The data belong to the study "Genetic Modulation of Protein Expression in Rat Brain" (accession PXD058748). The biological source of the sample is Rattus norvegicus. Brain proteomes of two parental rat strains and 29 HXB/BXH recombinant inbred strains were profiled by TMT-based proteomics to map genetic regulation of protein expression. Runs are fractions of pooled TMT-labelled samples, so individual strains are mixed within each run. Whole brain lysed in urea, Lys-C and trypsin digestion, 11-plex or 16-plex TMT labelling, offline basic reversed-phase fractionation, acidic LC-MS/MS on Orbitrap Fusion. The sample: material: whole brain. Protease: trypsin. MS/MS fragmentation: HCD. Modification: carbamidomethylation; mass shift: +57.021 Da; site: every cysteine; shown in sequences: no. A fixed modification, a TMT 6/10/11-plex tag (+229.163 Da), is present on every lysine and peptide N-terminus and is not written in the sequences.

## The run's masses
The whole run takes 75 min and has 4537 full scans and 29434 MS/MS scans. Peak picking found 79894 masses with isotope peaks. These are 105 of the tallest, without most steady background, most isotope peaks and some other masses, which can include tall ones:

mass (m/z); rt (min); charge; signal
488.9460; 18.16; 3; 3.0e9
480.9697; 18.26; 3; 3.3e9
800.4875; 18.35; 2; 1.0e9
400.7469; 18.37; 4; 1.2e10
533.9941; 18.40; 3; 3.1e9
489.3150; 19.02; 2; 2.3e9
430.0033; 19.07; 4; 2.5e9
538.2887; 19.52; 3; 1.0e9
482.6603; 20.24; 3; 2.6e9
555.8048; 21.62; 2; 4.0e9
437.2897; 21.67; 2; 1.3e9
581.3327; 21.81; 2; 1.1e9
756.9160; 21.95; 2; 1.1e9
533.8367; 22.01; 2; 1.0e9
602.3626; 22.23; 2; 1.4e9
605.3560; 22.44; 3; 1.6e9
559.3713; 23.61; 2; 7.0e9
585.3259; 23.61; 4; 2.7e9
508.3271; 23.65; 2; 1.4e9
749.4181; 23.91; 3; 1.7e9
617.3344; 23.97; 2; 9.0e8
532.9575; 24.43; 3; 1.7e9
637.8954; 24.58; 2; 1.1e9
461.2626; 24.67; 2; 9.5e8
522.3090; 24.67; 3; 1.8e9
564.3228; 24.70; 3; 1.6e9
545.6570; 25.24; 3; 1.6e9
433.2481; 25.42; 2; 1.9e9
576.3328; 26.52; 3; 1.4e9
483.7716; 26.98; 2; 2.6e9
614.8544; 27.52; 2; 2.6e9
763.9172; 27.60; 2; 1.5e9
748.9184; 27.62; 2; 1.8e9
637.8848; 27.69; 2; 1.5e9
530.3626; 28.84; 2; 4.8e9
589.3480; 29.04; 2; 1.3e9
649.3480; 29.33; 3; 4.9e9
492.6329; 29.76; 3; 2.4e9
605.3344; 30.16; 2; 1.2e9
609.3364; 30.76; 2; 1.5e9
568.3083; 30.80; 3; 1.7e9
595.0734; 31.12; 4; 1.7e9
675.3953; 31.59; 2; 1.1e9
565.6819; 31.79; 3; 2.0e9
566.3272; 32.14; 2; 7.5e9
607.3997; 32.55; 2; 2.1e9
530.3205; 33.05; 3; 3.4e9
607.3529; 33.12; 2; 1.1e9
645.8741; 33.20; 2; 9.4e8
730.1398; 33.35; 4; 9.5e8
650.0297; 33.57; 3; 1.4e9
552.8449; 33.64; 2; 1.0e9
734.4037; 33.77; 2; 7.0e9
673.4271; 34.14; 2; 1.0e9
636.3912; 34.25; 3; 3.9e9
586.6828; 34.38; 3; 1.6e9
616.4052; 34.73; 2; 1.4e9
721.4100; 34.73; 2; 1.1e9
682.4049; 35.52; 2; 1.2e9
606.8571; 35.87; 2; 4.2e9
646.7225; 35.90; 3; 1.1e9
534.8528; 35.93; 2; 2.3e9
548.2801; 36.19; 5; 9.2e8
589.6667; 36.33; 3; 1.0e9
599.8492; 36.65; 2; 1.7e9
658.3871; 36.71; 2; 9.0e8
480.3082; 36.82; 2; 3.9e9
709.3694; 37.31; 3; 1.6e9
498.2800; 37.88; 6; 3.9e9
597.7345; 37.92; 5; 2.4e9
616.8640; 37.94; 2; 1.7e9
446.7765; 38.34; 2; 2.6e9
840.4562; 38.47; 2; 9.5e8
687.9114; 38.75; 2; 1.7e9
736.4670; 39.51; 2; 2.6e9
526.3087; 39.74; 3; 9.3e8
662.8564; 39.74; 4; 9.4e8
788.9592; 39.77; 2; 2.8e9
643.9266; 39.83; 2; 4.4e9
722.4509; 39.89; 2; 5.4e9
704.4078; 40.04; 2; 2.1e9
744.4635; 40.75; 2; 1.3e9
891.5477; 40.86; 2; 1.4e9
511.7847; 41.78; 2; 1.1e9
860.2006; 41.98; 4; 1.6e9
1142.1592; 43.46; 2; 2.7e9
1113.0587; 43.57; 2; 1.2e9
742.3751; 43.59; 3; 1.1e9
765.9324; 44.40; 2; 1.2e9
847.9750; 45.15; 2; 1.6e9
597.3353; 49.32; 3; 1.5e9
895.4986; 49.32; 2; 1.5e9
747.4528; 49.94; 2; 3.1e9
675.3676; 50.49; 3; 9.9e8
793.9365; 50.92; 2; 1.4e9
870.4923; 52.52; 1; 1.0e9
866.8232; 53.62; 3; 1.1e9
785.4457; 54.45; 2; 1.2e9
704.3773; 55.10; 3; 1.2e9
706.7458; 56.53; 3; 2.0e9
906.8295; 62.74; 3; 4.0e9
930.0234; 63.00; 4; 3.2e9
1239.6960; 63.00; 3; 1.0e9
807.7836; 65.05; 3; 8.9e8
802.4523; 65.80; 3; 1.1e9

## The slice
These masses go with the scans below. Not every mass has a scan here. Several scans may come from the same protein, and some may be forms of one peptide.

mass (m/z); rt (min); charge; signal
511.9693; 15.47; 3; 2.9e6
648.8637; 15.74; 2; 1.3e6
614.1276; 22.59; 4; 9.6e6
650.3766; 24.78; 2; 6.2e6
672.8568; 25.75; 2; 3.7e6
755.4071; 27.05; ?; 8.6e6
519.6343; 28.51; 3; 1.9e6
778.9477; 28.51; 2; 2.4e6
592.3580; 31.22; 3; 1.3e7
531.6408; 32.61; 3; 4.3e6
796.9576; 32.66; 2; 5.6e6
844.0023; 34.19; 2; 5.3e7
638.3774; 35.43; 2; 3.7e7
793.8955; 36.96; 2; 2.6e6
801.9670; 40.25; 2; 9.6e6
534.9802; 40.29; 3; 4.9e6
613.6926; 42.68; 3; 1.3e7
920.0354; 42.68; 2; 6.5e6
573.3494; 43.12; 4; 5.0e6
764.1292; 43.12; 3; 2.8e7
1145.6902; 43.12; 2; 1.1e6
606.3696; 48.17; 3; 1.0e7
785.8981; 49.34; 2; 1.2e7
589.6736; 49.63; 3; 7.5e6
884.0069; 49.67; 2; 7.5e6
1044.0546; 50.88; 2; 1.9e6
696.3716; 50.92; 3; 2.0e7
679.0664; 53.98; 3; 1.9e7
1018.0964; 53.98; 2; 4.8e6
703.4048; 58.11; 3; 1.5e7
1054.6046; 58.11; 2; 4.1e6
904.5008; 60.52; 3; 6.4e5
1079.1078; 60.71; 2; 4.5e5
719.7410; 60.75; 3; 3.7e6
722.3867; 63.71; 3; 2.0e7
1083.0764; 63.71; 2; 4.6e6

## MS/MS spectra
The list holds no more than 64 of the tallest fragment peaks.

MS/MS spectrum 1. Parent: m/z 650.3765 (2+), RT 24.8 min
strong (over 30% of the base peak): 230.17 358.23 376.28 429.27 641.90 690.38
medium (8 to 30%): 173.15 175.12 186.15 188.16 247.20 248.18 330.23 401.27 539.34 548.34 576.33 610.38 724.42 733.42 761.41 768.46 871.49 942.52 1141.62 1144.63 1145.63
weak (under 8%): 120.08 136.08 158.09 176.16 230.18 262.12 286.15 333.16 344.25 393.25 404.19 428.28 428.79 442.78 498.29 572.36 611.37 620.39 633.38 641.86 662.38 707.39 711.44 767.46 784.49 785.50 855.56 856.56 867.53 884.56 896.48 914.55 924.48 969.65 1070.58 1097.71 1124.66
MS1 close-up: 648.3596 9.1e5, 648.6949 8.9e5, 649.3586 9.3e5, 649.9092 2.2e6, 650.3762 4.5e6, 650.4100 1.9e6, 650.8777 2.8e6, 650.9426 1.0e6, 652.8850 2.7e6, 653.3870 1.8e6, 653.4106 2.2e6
Identified fragments: imm(F) 120.08 | imm(Y) 136.08 | intact tag 230.17 | internal FN 262.12 | a1 330.23 | internal AFN 333.16 | b1 358.23 | y1 376.28 | a2 401.27 | internal AFNA 404.19 | b2 429.27 | y2 539.34 | a3 548.34 | b3 576.33 | y3 610.38 | p-NH3^2 641.86 | a4 662.38 | b4 690.38 | y4-NH3 707.39 | y4 724.42 | a5 733.42 | b5 761.41 | y5 871.49 | a6 896.48 | b6 924.48 | y6 942.52
Likeliest peptide: QAFNAYK (99%)
Protein: Pre-mRNA processing factor 40 homolog A (Prpf40a, A0A8I5ZVY5)

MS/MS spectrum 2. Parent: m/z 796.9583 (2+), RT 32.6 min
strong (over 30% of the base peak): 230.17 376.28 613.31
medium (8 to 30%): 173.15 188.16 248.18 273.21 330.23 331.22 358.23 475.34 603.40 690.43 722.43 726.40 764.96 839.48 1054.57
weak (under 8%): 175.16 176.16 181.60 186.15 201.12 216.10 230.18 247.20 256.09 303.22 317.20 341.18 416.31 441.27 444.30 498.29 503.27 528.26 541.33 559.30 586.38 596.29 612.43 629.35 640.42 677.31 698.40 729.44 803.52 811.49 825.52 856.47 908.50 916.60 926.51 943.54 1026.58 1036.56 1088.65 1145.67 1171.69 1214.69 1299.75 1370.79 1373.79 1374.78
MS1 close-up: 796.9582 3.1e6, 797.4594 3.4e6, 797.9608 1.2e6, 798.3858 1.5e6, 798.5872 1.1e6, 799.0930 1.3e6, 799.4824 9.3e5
Identified fragments: intact tag 230.17 | a1 330.23 | b1 358.23 | y1 376.28 | b2-CH4SO 441.27 | y2 475.34 | b3-CH4SO 498.29 | y3-NH3 586.38 | y3 603.40 | b4-CH4SO 613.31 | b4 677.31 | y4 690.43 | b5-CH4SO 726.40 | p-CH4SO^2 764.96 | y5 803.52 | b6-CH4SO 839.48 | y6 916.60 | b7-CH4SO 926.51 | b8-CH4SO 1054.57 | y8 1088.65 | y9-CH4SO 1171.69
Likeliest peptide: QM(+15.99)GDILSQVK (99%)
Protein: Protein unc-13 homolog A (Unc13a, Q62768)

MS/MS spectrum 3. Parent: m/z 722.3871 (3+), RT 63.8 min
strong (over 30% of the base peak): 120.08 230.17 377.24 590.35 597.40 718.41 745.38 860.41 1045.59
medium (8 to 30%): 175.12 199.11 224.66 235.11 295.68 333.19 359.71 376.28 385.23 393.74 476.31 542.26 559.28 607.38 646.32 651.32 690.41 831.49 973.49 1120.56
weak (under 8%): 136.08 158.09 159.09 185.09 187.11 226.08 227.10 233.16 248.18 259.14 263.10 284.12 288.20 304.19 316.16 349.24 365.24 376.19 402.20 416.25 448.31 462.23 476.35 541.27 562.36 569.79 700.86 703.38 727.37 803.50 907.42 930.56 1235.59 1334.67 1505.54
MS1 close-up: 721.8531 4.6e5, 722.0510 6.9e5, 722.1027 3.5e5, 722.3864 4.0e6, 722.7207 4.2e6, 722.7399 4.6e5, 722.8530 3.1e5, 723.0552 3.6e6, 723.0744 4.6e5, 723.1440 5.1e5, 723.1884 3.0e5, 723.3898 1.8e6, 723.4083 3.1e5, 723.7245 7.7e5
Identified fragments: imm(F) 120.08 | y1-NH3 158.09 | y1 175.12 | internal SP 185.09 | internal VS 187.11 | internal PE-CO 199.11 | internal PE 227.10 | intact tag 230.17 | internal DF-CO 235.11 | y2-NH3 259.14 | internal DF 263.10 | internal PEG 284.12 | y3-NH3 316.16 | y3 333.19 | a1 349.24 | internal DFL 376.19 | b1 377.24 | a2 448.31 | y4 462.23 | b2 476.31 | y5-H2O 541.27 | y5-NH3 542.26 | y5 559.28 | a3 562.36 | b3 590.35 | y6 646.32 | a4 690.41 | b4 718.41 | y7-H2O 727.37 | y7 745.38 | a5 803.50 | b5 831.49 | y8 860.41 | b6 930.56 | y9 973.49 | b7 1045.59 | y10 1120.56 | y11 1235.59 | y12 1334.67
Likeliest peptide: FVNQIVDFLDVSPEGTR (99%)
Protein: Matrilin-4 (Matn4_predicted, A6JX79)

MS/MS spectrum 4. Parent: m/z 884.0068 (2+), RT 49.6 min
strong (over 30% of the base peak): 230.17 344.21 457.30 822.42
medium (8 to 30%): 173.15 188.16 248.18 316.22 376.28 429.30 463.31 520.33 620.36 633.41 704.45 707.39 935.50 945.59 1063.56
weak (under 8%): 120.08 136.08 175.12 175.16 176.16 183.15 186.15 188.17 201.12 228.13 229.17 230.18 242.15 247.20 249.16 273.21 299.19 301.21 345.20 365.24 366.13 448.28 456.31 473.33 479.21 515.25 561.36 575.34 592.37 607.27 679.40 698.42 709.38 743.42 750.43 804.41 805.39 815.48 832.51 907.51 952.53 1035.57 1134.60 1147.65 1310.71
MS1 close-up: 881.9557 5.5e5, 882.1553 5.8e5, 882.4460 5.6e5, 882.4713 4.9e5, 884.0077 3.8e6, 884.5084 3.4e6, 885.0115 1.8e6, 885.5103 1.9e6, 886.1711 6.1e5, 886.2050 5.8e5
Identified fragments: imm(Y) 136.08 | intact tag 230.17 | internal LQ 242.15 | a1 316.22 | b1 344.21 | internal YSD 366.13 | y1 376.28 | a2 429.30 | b2 457.30 | y2 463.31 | internal LYSD 479.21 | y3 520.33 | a3 592.37 | b3 620.36 | y4 633.41 | a4 679.40 | y5 704.45 | b4 707.39 | b5-H2O 804.41 | b5-NH3 805.39 | y6-NH3 815.48 | b5 822.42 | y6 832.51 | a6 907.51 | b6 935.50 | y7 945.59 | a7 1035.57 | b7 1063.56 | b8 1134.60 | y9 1147.65 | y10 1310.71
Likeliest peptide: NLYSDLQALGSK (99%)
Protein: All-trans-retinol 13,14-reductase (Retsat, Q8VHE9)

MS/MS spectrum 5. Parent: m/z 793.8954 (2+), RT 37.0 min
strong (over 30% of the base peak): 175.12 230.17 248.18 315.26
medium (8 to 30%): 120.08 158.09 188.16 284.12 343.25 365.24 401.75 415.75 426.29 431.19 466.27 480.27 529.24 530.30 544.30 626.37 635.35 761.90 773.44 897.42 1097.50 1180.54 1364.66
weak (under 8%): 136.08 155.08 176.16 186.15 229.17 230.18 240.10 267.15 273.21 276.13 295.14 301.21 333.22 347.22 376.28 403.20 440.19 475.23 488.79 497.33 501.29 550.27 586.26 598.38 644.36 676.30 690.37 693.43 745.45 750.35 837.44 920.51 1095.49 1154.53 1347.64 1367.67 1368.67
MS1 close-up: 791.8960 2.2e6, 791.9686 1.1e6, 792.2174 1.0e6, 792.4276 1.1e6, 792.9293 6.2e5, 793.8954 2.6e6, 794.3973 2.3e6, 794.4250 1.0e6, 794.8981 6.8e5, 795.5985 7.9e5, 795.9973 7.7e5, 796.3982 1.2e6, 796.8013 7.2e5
Identified fragments: imm(F) 120.08 | y1-NH3 158.09 | y1 175.12 | intact tag 230.17 | a1 315.26 | b1 343.25 | b2-CH4SO 426.29 | y4 475.23 | b3-CH4SO 497.33 | y5-NH3 586.26 | b4-CH4SO 626.37 | b4 690.37 | y6 750.35 | p-CH4SO^2 761.90 | b5-CH4SO 773.44 | b5 837.44 | y7 897.42 | b6-CH4SO 920.51 | y9 1097.50 | y10-CH4SO 1180.54
Likeliest peptide: IM(+15.99)AEFFQQGDR (99%)
Protein: 3',5'-cyclic-AMP phosphodiesterase 4A (Pde4a, P54748) (or a close relative)

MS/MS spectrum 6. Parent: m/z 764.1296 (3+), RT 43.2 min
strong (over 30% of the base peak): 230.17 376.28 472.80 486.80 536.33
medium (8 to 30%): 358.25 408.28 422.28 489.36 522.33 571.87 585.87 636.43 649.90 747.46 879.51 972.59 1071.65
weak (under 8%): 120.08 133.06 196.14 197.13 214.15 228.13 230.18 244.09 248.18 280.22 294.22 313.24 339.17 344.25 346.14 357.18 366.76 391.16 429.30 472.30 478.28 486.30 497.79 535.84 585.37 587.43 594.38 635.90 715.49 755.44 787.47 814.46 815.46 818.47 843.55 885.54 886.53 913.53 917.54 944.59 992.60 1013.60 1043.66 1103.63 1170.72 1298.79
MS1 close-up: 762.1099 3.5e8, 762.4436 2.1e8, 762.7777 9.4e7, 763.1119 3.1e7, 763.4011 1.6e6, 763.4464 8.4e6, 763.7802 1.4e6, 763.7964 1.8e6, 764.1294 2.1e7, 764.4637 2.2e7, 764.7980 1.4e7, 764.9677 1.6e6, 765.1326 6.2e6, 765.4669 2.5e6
Identified fragments: imm(F) 120.08 | internal VQ 228.13 | intact tag 230.17 | internal DQ 244.09 | b1^2 294.22 | internal QEV-H2O 339.17 | internal QEV 357.18 | b2^2 358.25 | y1 376.28 | internal DQF 391.16 | b3^2 422.28 | b4-NH3^2 478.28 | b4^2 486.80 | y2 489.36 | b5^2 536.33 | b6^2 585.87 | b1 587.43 | y3 636.43 | b7^2 649.90 | b2 715.49 | y4-NH3 747.46 | b9-NH3^2 755.44 | b3 843.55 | y5 879.51 | a4 944.59 | b4 972.59 | y6 992.60 | a5 1043.66 | b5 1071.65 | y7-NH3 1103.63 | b6 1170.72 | b7 1298.79
Likeliest peptide: KQQEVVQIDQFLK (99%)
Protein: F-box protein 41 (Fbxo41, A0A0G2K9A9)

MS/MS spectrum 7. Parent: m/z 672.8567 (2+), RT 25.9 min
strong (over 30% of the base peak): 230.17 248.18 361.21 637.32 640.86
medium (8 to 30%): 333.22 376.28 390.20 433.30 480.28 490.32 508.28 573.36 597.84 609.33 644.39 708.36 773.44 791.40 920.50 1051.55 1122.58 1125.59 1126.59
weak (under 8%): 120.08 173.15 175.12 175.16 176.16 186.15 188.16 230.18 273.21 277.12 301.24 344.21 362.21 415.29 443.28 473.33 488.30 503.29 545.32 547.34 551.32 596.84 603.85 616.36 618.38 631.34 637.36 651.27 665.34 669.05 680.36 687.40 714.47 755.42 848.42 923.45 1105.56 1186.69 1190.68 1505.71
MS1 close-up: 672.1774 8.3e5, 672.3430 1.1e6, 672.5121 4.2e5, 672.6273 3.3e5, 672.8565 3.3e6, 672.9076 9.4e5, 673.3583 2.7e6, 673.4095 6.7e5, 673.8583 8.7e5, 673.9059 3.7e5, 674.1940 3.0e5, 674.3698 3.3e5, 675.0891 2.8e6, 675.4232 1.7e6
Identified fragments: imm(F) 120.08 | intact tag 230.17 | a1 333.22 | b1 361.21 | y1 376.28 | y2-H2O 415.29 | y2 433.30 | a2 480.28 | y3 490.32 | b2 508.28 | y4-CH4SO 573.36 | a3 609.33 | b3 637.32 | y4 637.36 | p-CH4SO^2 640.86 | y5-CH4SO 644.39 | a4 680.36 | b4 708.36 | y6-CH4SO 773.44 | b5-CH4SO 791.40 | b6-CH4SO 848.42 | y7-CH4SO 920.50
Likeliest peptide: MFEAM(+15.99)GGK (99%)
Protein: Protein unc-13 homolog A (Unc13a, Q62768) (or a close relative)

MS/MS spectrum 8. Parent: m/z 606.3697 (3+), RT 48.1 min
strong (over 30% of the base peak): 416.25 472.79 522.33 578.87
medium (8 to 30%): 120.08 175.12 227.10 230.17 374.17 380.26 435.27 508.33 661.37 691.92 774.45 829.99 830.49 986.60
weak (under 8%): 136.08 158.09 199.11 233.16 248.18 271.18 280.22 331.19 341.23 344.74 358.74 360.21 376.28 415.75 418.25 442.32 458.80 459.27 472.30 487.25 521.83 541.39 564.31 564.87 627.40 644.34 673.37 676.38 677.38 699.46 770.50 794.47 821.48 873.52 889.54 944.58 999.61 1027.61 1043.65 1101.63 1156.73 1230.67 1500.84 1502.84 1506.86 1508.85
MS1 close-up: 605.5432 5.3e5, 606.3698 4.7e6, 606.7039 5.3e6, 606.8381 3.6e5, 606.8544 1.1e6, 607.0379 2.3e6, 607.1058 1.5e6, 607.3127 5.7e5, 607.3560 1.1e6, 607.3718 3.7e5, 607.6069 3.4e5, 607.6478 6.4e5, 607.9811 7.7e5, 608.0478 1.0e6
Identified fragments: imm(F) 120.08 | y1-NH3 158.09 | y1 175.12 | internal PE-CO 199.11 | internal PE 227.10 | intact tag 230.17 | y2-NH3 271.18 | y5^2 331.19 | b2^2 358.74 | internal PEF 374.17 | b3^2 416.25 | y3-NH3 418.25 | y3 435.27 | b4^2 472.79 | internal LPEF 487.25 | b5^2 522.33 | y4 564.31 | b6^2 578.87 | b7^2 627.40 | y5-NH3 644.34 | y5 661.37 | b8^2 691.92 | y6 774.45 | y7 873.52 | b4 944.58 | y8 986.60 | b5 1043.65 | y9 1101.63 | b6 1156.73 | y10 1230.67
Likeliest peptide: KEDLVLPEFLR (99%)
Protein: Regulator of G-protein signaling 12 (Rgs12, O08774)

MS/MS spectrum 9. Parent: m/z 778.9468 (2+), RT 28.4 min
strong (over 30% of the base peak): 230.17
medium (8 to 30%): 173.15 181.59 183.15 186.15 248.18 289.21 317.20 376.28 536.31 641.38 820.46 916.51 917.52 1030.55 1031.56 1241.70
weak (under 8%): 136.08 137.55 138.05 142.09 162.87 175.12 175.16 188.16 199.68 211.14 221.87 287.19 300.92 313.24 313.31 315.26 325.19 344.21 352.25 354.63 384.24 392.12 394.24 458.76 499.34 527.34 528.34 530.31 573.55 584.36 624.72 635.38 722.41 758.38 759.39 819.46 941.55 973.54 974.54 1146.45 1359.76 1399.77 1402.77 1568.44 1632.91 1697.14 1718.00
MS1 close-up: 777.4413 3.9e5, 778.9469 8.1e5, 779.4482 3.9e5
Identified fragments: intact tag 230.17 | a1 289.21 | b1 317.20 | internal PLGG 325.19 | y1 376.28 | y6^2 458.76 | a3 499.34 | b3 527.34 | y2 536.31 | b4 584.36 | y3 635.38 | b5 641.38 | y4 722.41 | y5 819.46 | y6 916.51 | y7 973.54 | y7 iso1 974.54 | y8 1030.55 | y8 iso1 1031.56
Likeliest peptide: SPLGGPPSVCK (99%)
Protein: 3',5'-cyclic-AMP phosphodiesterase 4A (Pde4a, P54748)

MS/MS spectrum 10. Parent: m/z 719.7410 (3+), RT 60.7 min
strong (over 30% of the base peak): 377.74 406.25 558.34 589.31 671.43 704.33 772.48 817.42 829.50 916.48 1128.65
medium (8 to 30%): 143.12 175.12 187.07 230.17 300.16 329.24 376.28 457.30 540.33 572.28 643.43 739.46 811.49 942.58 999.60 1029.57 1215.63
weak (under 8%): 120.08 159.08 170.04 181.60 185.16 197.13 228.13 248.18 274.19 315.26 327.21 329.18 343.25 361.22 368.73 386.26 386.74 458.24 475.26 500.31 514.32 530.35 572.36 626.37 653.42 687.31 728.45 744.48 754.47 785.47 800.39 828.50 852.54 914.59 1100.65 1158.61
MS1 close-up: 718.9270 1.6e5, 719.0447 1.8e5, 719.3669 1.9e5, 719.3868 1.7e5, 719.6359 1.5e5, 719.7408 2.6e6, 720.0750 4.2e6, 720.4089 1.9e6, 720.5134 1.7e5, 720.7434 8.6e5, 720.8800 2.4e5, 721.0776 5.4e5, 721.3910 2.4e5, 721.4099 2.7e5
Identified fragments: internal TG 159.08 | y1 175.12 | internal GE 187.07 | internal GIG 228.13 | intact tag 230.17 | y2 274.19 | internal IGE 300.16 | internal TGIG 329.18 | b1 329.24 | y3 361.22 | b2 386.26 | b3 457.30 | y4-NH3 458.24 | y4 475.26 | a4 530.35 | b4-H2O 540.33 | b4 558.34 | y5-NH3 572.28 | y5 589.31 | a5 643.43 | b5-H2O 653.42 | b5 671.43 | y6-NH3 687.31 | y6 704.33 | a6 744.48 | b6-H2O 754.47 | b6 772.48 | y7-NH3 800.39 | b7-H2O 811.49 | y7 817.42 | b7 829.50 | a8 914.59 | y8 916.48 | b8 942.58 | b9 999.60 | y9 1029.57 | a10 1100.65 | b10 1128.65 | y10 1158.61 | y11 1215.63
Likeliest peptide: VGATLTGIGELVLDNNSVR (99%)
Protein: Mitochondrial ubiquitin ligase activator of NFKB 1 (Mul1, A6ITH8)

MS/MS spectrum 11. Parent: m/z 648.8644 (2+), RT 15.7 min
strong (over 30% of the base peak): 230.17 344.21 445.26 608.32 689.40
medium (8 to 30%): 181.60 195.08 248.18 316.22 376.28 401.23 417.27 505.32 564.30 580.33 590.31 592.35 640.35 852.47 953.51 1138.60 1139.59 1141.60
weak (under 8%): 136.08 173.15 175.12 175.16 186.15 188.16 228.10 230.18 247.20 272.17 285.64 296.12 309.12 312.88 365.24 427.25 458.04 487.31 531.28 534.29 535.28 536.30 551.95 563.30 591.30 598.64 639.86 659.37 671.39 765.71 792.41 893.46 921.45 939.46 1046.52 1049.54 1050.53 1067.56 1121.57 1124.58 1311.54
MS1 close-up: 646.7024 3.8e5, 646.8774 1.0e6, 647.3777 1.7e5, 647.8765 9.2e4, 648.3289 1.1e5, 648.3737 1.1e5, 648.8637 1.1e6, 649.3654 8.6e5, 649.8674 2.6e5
Identified fragments: imm(Y) 136.08 | intact tag 230.17 | a1 316.22 | b1 344.21 | y1 376.28 | a2 417.27 | b2-H2O 427.25 | b2 445.26 | y2-H2O 487.31 | y2 505.32 | a3 580.33 | b3-H2O 590.31 | b3-NH3 591.30 | y3 592.35 | b3 608.32 | p-H2O^2 639.86 | p-NH3^2 640.35 | y4-H2O 671.39 | y4 689.40 | b5 792.41 | y5 852.47 | a6 893.46 | b6 921.45 | y6 953.51
Likeliest peptide: NTYPSEK (99%)
Protein: LMBR1 domain containing 2 (Lmbrd2, D3ZUP8)

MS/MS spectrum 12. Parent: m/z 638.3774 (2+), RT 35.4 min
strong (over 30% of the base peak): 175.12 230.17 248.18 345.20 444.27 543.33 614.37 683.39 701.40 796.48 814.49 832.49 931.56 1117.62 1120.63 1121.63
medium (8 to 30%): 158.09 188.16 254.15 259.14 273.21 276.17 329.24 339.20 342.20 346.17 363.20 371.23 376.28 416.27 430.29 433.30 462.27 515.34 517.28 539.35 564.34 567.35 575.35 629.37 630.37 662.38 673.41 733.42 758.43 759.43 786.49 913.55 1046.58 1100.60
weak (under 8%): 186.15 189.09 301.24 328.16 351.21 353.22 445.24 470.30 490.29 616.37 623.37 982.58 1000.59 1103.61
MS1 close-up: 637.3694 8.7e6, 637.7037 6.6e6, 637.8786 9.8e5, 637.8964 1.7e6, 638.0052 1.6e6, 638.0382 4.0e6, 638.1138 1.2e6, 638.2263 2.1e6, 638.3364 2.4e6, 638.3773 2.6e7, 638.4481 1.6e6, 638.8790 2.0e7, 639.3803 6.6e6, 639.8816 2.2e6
Identified fragments: y1-NH3 158.09 | y1 175.12 | internal ST 189.09 | intact tag 230.17 | y2-NH3 259.14 | y2 276.17 | b1 345.20 | y3-NH3 346.17 | y3 363.20 | internal VASL 371.23 | a2 416.27 | b2 444.27 | y4-NH3 445.24 | y4 462.27 | a3 515.34 | b3 543.33 | y5 575.35 | b4 614.37 | p-H2O^2 629.37 | y6 662.38 | a5 673.41 | b5-H2O 683.39 | b5 701.40 | y7 733.42 | a6 786.49 | b6-H2O 796.48 | b6 814.49 | y8 832.49 | b7 913.55 | y9 931.56 | b8-H2O 982.58 | b8 1000.59
Likeliest peptide: DVVASLVSTR (99%)
Protein: Neogenin (Neo1, P97603)

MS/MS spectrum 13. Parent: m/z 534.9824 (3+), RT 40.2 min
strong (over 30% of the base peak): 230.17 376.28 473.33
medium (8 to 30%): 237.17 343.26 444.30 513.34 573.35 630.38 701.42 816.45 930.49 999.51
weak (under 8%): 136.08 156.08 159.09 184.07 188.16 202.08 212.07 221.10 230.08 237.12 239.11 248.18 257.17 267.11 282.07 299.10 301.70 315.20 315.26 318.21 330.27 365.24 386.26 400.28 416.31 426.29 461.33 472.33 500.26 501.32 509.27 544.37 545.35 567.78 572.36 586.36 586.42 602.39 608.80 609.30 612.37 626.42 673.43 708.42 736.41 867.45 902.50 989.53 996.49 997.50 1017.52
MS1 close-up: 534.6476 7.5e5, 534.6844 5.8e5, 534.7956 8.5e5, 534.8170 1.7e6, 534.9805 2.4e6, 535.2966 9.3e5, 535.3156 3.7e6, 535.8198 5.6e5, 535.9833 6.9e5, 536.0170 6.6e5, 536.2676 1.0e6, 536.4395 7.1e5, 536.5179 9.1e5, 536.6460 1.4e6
Identified fragments: imm(W) 159.09 | internal NS-H2O 184.07 | internal NS 202.08 | internal DN 230.08 | intact tag 230.17 | y2^2 237.17 | a1 315.26 | b1 343.26 | y1 376.28 | a2 416.31 | b2-H2O 426.29 | b2 444.30 | y2 473.33 | y3 586.42 | a3 602.39 | b3-H2O 612.37 | b3 630.38 | a4 673.43 | b4 701.42 | b5 816.45 | a6 902.50 | b6 930.49 | a7 989.53 | b7-H2O 999.51 | b7 1017.52
Likeliest peptide: ITWADNSLPK (99%)
Protein: Neogenin (Neo1, P97603)

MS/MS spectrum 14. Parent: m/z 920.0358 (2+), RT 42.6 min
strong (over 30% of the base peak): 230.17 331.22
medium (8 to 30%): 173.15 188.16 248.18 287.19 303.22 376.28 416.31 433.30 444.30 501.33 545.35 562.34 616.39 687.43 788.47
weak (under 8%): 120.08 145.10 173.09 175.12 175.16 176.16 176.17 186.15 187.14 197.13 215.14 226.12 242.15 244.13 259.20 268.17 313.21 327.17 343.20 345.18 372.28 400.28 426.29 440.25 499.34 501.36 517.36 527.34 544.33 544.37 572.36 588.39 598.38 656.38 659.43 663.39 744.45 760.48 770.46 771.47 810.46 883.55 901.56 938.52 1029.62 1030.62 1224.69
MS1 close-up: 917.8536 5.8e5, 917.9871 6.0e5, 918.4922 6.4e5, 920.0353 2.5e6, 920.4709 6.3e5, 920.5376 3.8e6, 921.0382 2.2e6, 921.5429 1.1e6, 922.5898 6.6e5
Identified fragments: imm(F) 120.08 | internal TA-CO 145.10 | internal TA 173.09 | internal IT-CO 187.14 | internal IT-H2O 197.13 | internal IT 215.14 | internal TAA-H2O 226.12 | intact tag 230.17 | internal LQ 242.15 | internal TAA 244.13 | a1 303.22 | b1 331.22 | internal TLQ 343.20 | internal TAAT 345.18 | y1 376.28 | a2 416.31 | b2-H2O 426.29 | y2 433.30 | b2 444.30 | a3 517.36 | b3-H2O 527.34 | y3-H2O 544.33 | b3 545.35 | y3 562.34 | a4 588.39 | b4-H2O 598.38 | b4 616.39 | a5 659.43 | y4 663.39 | b5 687.43 | a6 760.48 | b6-H2O 770.46 | b6 788.47 | y5 810.46 | b7-H2O 883.55 | b7 901.56 | y6 938.52 | b8 1029.62 | b8 iso1 1030.62
Likeliest peptide: TITAATLQFTEGK (99%)
Protein: Spectrin beta chain (LOC314251, A6HCB4)

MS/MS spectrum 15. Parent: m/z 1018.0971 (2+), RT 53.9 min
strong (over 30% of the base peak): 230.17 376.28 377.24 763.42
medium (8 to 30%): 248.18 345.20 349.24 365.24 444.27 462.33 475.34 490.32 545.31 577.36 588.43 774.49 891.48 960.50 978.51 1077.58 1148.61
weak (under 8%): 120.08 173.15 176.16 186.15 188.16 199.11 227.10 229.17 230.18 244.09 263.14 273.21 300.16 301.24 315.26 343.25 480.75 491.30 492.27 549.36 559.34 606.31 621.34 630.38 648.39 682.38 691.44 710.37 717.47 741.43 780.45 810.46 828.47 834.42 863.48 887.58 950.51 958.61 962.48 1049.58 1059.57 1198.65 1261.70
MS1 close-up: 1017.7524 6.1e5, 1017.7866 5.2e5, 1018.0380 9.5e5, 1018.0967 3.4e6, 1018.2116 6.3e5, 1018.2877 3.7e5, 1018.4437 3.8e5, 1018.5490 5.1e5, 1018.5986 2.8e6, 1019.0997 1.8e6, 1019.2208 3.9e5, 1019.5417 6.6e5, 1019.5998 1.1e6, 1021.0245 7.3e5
Identified fragments: imm(F) 120.08 | intact tag 230.17 | internal DQ 244.09 | internal LGE 300.16 | a1 349.24 | y1 376.28 | b1 377.24 | a2 462.33 | y2 475.34 | b2 490.32 | a3 549.36 | b3-H2O 559.34 | b3 577.36 | y3 588.43 | b4-H2O 630.38 | b4 648.39 | y4 717.47 | b5 763.42 | y5 774.49 | a6 863.48 | y6 887.58 | b6 891.48 | a7 950.51 | y7 958.61 | b7-H2O 960.50 | b7 978.51 | a8 1049.58 | b8-H2O 1059.57 | b8 1077.58 | b9 1148.61 | b10 1261.70
Likeliest peptide: FISADQSVALGELVK (99%)
Protein: Heat shock 70 kDa protein 12A (Hspa12a, A0A8I6A691)

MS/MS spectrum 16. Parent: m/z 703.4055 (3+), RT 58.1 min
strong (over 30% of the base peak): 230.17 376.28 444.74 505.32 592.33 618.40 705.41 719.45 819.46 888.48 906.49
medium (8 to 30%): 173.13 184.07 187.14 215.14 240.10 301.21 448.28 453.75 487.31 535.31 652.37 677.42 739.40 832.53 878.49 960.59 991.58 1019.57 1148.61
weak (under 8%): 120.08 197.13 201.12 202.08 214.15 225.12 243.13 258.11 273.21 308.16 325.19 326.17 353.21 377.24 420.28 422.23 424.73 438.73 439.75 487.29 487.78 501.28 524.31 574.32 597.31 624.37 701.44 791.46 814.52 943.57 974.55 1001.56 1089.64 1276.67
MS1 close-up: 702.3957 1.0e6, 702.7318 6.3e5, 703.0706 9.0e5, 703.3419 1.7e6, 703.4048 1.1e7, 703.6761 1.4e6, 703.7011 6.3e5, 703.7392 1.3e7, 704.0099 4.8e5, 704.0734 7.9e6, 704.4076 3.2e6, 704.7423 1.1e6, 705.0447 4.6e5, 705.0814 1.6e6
Identified fragments: imm(F) 120.08 | internal SL-CO 173.13 | internal NS-H2O 184.07 | internal LT-CO 187.14 | internal LT-H2O 197.13 | internal SL 201.12 | internal NS 202.08 | internal LT 215.14 | internal LE-H2O 225.12 | intact tag 230.17 | internal EQ-H2O 240.10 | internal LE 243.13 | internal EQ 258.11 | a1 273.21 | b1 301.21 | y1 376.28 | a2 420.28 | b2 448.28 | y2-H2O 487.31 | y2 505.32 | b3 535.31 | b4-H2O 574.32 | b4 592.33 | y3 618.40 | a5 677.42 | y4-H2O 701.44 | b5 705.41 | y4 719.45 | a6 791.46 | y5-H2O 814.52 | b6 819.46 | y5 832.53 | a7 878.49 | b7-H2O 888.48 | b7 906.49 | y6-NH3 943.57 | y6 960.59 | a8 991.58 | b8-H2O 1001.56 | b8 1019.57 | y7 1089.64 | b9 1148.61 | b10 1276.67
Likeliest peptide: AFSGLNSLEQLTLEK (99%)
Protein: Leucine rich repeat neuronal 6A, isoform CRA_a (Lingo1, A6J4R0)

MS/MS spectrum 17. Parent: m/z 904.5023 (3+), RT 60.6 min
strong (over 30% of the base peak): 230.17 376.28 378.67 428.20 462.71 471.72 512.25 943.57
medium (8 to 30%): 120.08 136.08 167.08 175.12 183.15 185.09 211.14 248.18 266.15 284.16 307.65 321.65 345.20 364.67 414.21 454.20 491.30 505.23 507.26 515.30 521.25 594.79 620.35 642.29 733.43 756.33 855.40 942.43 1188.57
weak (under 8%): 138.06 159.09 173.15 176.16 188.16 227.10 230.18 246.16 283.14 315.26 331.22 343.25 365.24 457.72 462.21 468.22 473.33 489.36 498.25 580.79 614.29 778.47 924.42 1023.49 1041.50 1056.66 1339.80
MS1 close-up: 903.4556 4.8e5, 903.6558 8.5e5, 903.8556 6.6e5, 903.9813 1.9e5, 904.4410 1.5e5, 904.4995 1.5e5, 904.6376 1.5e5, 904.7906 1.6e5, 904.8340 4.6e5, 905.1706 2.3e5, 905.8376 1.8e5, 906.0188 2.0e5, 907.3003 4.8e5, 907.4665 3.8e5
Identified fragments: imm(F) 120.08 | internal PS-H2O 167.08 | internal LP-CO 183.15 | internal PS 185.09 | internal LP 211.14 | intact tag 230.17 | y2^2 246.16 | internal PSV-H2O 266.15 | internal PSV 284.16 | b3^2 321.65 | b1 345.20 | y1 376.28 | b4^2 378.67 | b5^2 428.20 | b6-H2O^2 462.71 | b6^2 471.72 | y2 491.30 | b2 505.23 | b7-H2O^2 512.25 | b7^2 521.25 | b8^2 594.79 | a3 614.29 | y3 620.35 | b3 642.29 | y4 733.43 | b4 756.33 | b5 855.40 | b6-H2O 924.42 | b6 942.43 | y6 943.57 | b7-H2O 1023.49 | b7 1041.50 | y7 1056.66 | b8 1188.57 | y10 1339.80
Likeliest peptide: DCHNVSVFLAPSVLPLLEDK (99%)
Protein: Adenine nucleotide translocase lysine methyltransferase (Antkmt, A6HD52)

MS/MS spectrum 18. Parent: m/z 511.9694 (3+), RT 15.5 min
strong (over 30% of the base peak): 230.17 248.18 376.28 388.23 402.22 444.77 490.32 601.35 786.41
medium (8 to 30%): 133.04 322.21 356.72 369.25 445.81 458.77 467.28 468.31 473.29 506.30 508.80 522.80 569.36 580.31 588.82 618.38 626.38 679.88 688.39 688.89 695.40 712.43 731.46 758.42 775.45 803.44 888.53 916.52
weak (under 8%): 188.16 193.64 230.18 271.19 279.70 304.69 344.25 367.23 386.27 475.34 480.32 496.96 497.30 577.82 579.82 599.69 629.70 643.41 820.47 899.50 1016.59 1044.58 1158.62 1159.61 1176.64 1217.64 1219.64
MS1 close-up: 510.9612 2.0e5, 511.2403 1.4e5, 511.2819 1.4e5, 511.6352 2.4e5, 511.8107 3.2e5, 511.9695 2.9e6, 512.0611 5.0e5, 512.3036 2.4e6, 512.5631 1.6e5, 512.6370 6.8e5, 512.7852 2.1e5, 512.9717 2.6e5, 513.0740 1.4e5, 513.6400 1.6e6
Identified fragments: imm(C(cam)) 133.04 | b1^2 193.64 | intact tag 230.17 | b4^2 322.21 | y1 376.28 | b1 386.27 | b5^2 402.22 | b6^2 458.77 | b2-NH3 468.31 | y2-NH3 473.29 | y2 490.32 | p-NH3^3 506.30 | b7^2 522.80 | b3-NH3 569.36 | b8^2 579.82 | y3-NH3 601.35 | y3 618.38 | b4-NH3 626.38 | b4 643.41 | y4 731.46 | a5 775.45 | b5-NH3 786.41 | b5 803.44 | a6 888.53 | b6-NH3 899.50 | b6 916.52 | a7 1016.59 | b7 1044.58 | b8 1158.62
Likeliest peptide: RVTGCLQNK (99%)
Protein: RCC1 and BTB domain-containing protein 2 (Rcbtb2, Q6P798)

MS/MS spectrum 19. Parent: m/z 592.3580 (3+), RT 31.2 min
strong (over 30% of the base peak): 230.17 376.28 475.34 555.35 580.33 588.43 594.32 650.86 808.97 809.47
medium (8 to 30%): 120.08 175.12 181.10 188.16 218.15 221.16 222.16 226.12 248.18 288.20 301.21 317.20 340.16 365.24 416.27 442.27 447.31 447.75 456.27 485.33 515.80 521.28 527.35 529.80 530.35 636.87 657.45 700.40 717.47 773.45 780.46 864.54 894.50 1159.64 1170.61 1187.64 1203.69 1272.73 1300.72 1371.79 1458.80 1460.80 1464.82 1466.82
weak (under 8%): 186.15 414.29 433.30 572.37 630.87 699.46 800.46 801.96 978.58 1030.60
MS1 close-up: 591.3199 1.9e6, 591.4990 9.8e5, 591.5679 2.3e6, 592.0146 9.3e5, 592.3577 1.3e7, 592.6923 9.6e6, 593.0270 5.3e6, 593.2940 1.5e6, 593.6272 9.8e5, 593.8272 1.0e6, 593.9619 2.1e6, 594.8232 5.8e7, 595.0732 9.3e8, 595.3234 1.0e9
Identified fragments: imm(F) 120.08 | internal PQ 226.12 | intact tag 230.17 | b1 317.20 | internal PQN 340.16 | y1 376.28 | b2 416.27 | b6-NH3^2 447.75 | b6^2 456.27 | y2 475.34 | b7^2 529.80 | b3-NH3 555.35 | b3 572.37 | y3 588.43 | b8^2 594.32 | b9^2 650.86 | y4-H2O 699.46 | b10^2 700.40 | y4 717.47 | b5-NH3 780.46 | y5 864.54 | b6-NH3 894.50 | y6 978.58 | a8 1159.64 | b8-NH3 1170.61 | b8 1187.64 | y8 1203.69 | a9 1272.73 | b9 1300.72
Likeliest peptide: SVRPQNFELVK (99%)
Protein: Matrilin-4 (Matn4_predicted, A6JX79)

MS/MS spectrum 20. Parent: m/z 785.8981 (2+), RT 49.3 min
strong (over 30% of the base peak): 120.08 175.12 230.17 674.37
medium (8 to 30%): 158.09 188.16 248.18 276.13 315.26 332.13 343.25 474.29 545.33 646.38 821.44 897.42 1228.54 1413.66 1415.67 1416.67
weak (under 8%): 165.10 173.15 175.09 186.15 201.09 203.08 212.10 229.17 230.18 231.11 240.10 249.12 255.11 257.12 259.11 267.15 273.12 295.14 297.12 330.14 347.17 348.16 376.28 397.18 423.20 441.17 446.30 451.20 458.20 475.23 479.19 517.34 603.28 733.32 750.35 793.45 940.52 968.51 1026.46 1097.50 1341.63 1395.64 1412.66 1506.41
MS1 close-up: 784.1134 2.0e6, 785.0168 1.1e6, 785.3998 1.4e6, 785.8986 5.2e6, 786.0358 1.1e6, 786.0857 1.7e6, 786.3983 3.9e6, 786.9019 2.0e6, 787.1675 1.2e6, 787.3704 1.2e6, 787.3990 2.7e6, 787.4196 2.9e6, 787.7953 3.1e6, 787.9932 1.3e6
Against scan 5, this peptide measures about 15.99 Da lighter. The peaks in common include that scan's b1, y1, y4, y6, y7 and y9. Moved by the same mass: scan 5's b4 to 674.37, b5 to 821.44.
Identified fragments: imm(F) 120.08 | y1-NH3 158.09 | internal MA-CO 175.09 | y1 175.12 | internal AE 201.09 | internal MA 203.08 | intact tag 230.17 | internal QQ 257.12 | internal FF-CO 267.15 | y2-NH3 273.12 | internal FQ 276.13 | internal FF 295.14 | a1 315.26 | y3-NH3 330.14 | internal MAE 332.13 | b1 343.25 | y3 347.17 | internal AEF 348.16 | internal FFQ 423.20 | a2 446.30 | y4-NH3 458.20 | b2 474.29 | y4 475.23 | internal MAEF 479.19 | a3 517.34 | b3 545.33 | y5 603.28 | a4 646.38 | b4 674.37 | y6-NH3 733.32 | y6 750.35 | a5 793.45 | b5 821.44 | y7 897.42 | a6 940.52 | b6 968.51 | y8 1026.46 | y9 1097.50 | y10 1228.54
Likeliest peptide: IMAEFFQQGDR (99%)
Protein: 3',5'-cyclic-AMP phosphodiesterase 4A (Pde4a, P54748) (or a close relative)

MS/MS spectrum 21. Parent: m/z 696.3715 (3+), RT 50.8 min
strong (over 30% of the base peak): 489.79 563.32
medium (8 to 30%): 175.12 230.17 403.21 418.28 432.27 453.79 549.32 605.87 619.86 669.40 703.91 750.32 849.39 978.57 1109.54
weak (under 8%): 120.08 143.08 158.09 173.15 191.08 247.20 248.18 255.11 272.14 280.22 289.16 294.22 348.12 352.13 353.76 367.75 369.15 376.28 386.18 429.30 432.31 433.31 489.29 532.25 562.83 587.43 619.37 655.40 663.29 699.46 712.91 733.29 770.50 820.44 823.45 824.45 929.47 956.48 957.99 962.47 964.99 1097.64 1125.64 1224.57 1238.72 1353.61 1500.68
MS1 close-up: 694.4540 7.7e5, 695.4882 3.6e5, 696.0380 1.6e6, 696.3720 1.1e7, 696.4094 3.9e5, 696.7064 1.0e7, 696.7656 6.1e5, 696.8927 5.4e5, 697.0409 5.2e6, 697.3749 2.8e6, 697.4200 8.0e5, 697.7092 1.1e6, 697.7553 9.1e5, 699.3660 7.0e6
Identified fragments: imm(F) 120.08 | y1-NH3 158.09 | y1 175.12 | intact tag 230.17 | y2-NH3 272.14 | y2 289.16 | b1^2 294.22 | internal SME 348.12 | b2^2 367.75 | y3-NH3 386.18 | y3 403.21 | b3^2 432.27 | b4^2 489.79 | y4 532.25 | b5^2 563.32 | b1 587.43 | b6^2 619.86 | y5 663.29 | b7^2 669.40 | b8-H2O^2 703.91 | b8^2 712.91 | y6-NH3 733.29 | y6 750.32 | y7 849.39 | y8 962.47 | b4 978.57 | a5 1097.64 | y9 1109.54 | b5 1125.64 | y10 1224.57 | b6 1238.72 | y11 1353.61 | y12 1500.68
Likeliest peptide: KFEDFLVSMENNR (99%)
Protein: Spectrin beta chain (LOC314251, A6HCB4)

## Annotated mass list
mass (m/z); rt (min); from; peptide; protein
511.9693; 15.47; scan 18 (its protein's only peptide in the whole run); RVTGCLQNK; Rcbtb2 (rests on one peptide)
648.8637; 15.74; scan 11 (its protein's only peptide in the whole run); NTYPSEK; Lmbrd2 (rests on one peptide)
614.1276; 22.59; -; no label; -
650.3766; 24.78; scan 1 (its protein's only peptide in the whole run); QAFNAYK; Prpf40a (rests on one peptide)
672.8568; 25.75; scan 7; MFEAM(+15.99)GGK; Unc13a (or a close relative)
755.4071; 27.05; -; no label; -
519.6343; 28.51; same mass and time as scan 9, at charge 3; SPLGGPPSVCK; Pde4a
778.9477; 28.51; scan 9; SPLGGPPSVCK; Pde4a
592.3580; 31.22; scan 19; SVRPQNFELVK; Matrilin-4 (A6JX79)
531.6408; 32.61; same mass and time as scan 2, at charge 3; QM(+15.99)GDILSQVK; Unc13a
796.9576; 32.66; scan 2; QM(+15.99)GDILSQVK; Unc13a
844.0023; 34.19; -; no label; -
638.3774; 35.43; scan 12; DVVASLVSTR; Neo1
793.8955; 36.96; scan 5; IM(+15.99)AEFFQQGDR; Pde4a (or a close relative)
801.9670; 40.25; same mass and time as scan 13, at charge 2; ITWADNSLPK; Neo1
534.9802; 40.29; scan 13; ITWADNSLPK; Neo1
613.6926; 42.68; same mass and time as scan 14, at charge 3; TITAATLQFTEGK; Spectrin beta chain (A6HCB4)
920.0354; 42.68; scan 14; TITAATLQFTEGK; Spectrin beta chain (A6HCB4)
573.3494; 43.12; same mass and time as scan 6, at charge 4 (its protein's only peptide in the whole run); KQQEVVQIDQFLK; Fbxo41 (rests on one peptide)
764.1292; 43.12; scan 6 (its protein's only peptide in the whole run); KQQEVVQIDQFLK; Fbxo41 (rests on one peptide)
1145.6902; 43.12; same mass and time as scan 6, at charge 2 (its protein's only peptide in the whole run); KQQEVVQIDQFLK; Fbxo41 (rests on one peptide)
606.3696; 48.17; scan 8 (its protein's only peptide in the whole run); KEDLVLPEFLR; Rgs12 (rests on one peptide)
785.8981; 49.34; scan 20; IMAEFFQQGDR; Pde4a (or a close relative)
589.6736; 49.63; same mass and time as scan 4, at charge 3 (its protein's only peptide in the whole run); NLYSDLQALGSK; Retsat (rests on one peptide)
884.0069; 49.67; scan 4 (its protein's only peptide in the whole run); NLYSDLQALGSK; Retsat (rests on one peptide)
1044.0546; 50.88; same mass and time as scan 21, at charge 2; KFEDFLVSMENNR; Spectrin beta chain (A6HCB4)
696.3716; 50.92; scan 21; KFEDFLVSMENNR; Spectrin beta chain (A6HCB4)
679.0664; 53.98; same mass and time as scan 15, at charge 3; FISADQSVALGELVK; Hspa12a
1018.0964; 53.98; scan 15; FISADQSVALGELVK; Hspa12a
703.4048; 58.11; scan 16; AFSGLNSLEQLTLEK; Lingo1
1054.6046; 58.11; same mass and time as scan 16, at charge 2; AFSGLNSLEQLTLEK; Lingo1
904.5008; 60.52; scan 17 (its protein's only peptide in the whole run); DCHNVSVFLAPSVLPLLEDK; Antkmt (rests on one peptide)
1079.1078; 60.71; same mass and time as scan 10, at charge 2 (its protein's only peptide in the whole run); VGATLTGIGELVLDNNSVR; Mul1 (rests on one peptide)
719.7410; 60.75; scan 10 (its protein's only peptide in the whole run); VGATLTGIGELVLDNNSVR; Mul1 (rests on one peptide)
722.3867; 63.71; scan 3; FVNQIVDFLDVSPEGTR; Matrilin-4 (A6JX79)
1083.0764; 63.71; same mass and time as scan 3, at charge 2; FVNQIVDFLDVSPEGTR; Matrilin-4 (A6JX79)

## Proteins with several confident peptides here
- Scans 2 and 7: 2 peptides of Protein unc-13 homolog A (Unc13a, Q62768). These scans cover residues 1282-1289 and 1331-1340 of its 1735 residues. 1 of the peptides could also come from a close relative.
- Scans 3 and 19: 2 peptides of Matrilin-4 (Matn4_predicted, A6JX79). These scans cover residues 411-421 and 423-439 of its 637 residues.
- Scans 5, 9 and 20: 2 peptides of 3',5'-cyclic-AMP phosphodiesterase 4A (Pde4a, P54748). These scans cover residues 204-214 and 595-605 of its 844 residues. 1 of the peptides could also come from a close relative.
- Scans 12 and 13: 2 peptides of Neogenin (Neo1, P97603). These scans cover residues 413-422 and 841-850 of its 1377 residues.
- Scans 14 and 21: 2 peptides of Spectrin beta chain (LOC314251, A6HCB4). These scans cover residues 586-598 and 1209-1221 of its 2347 residues.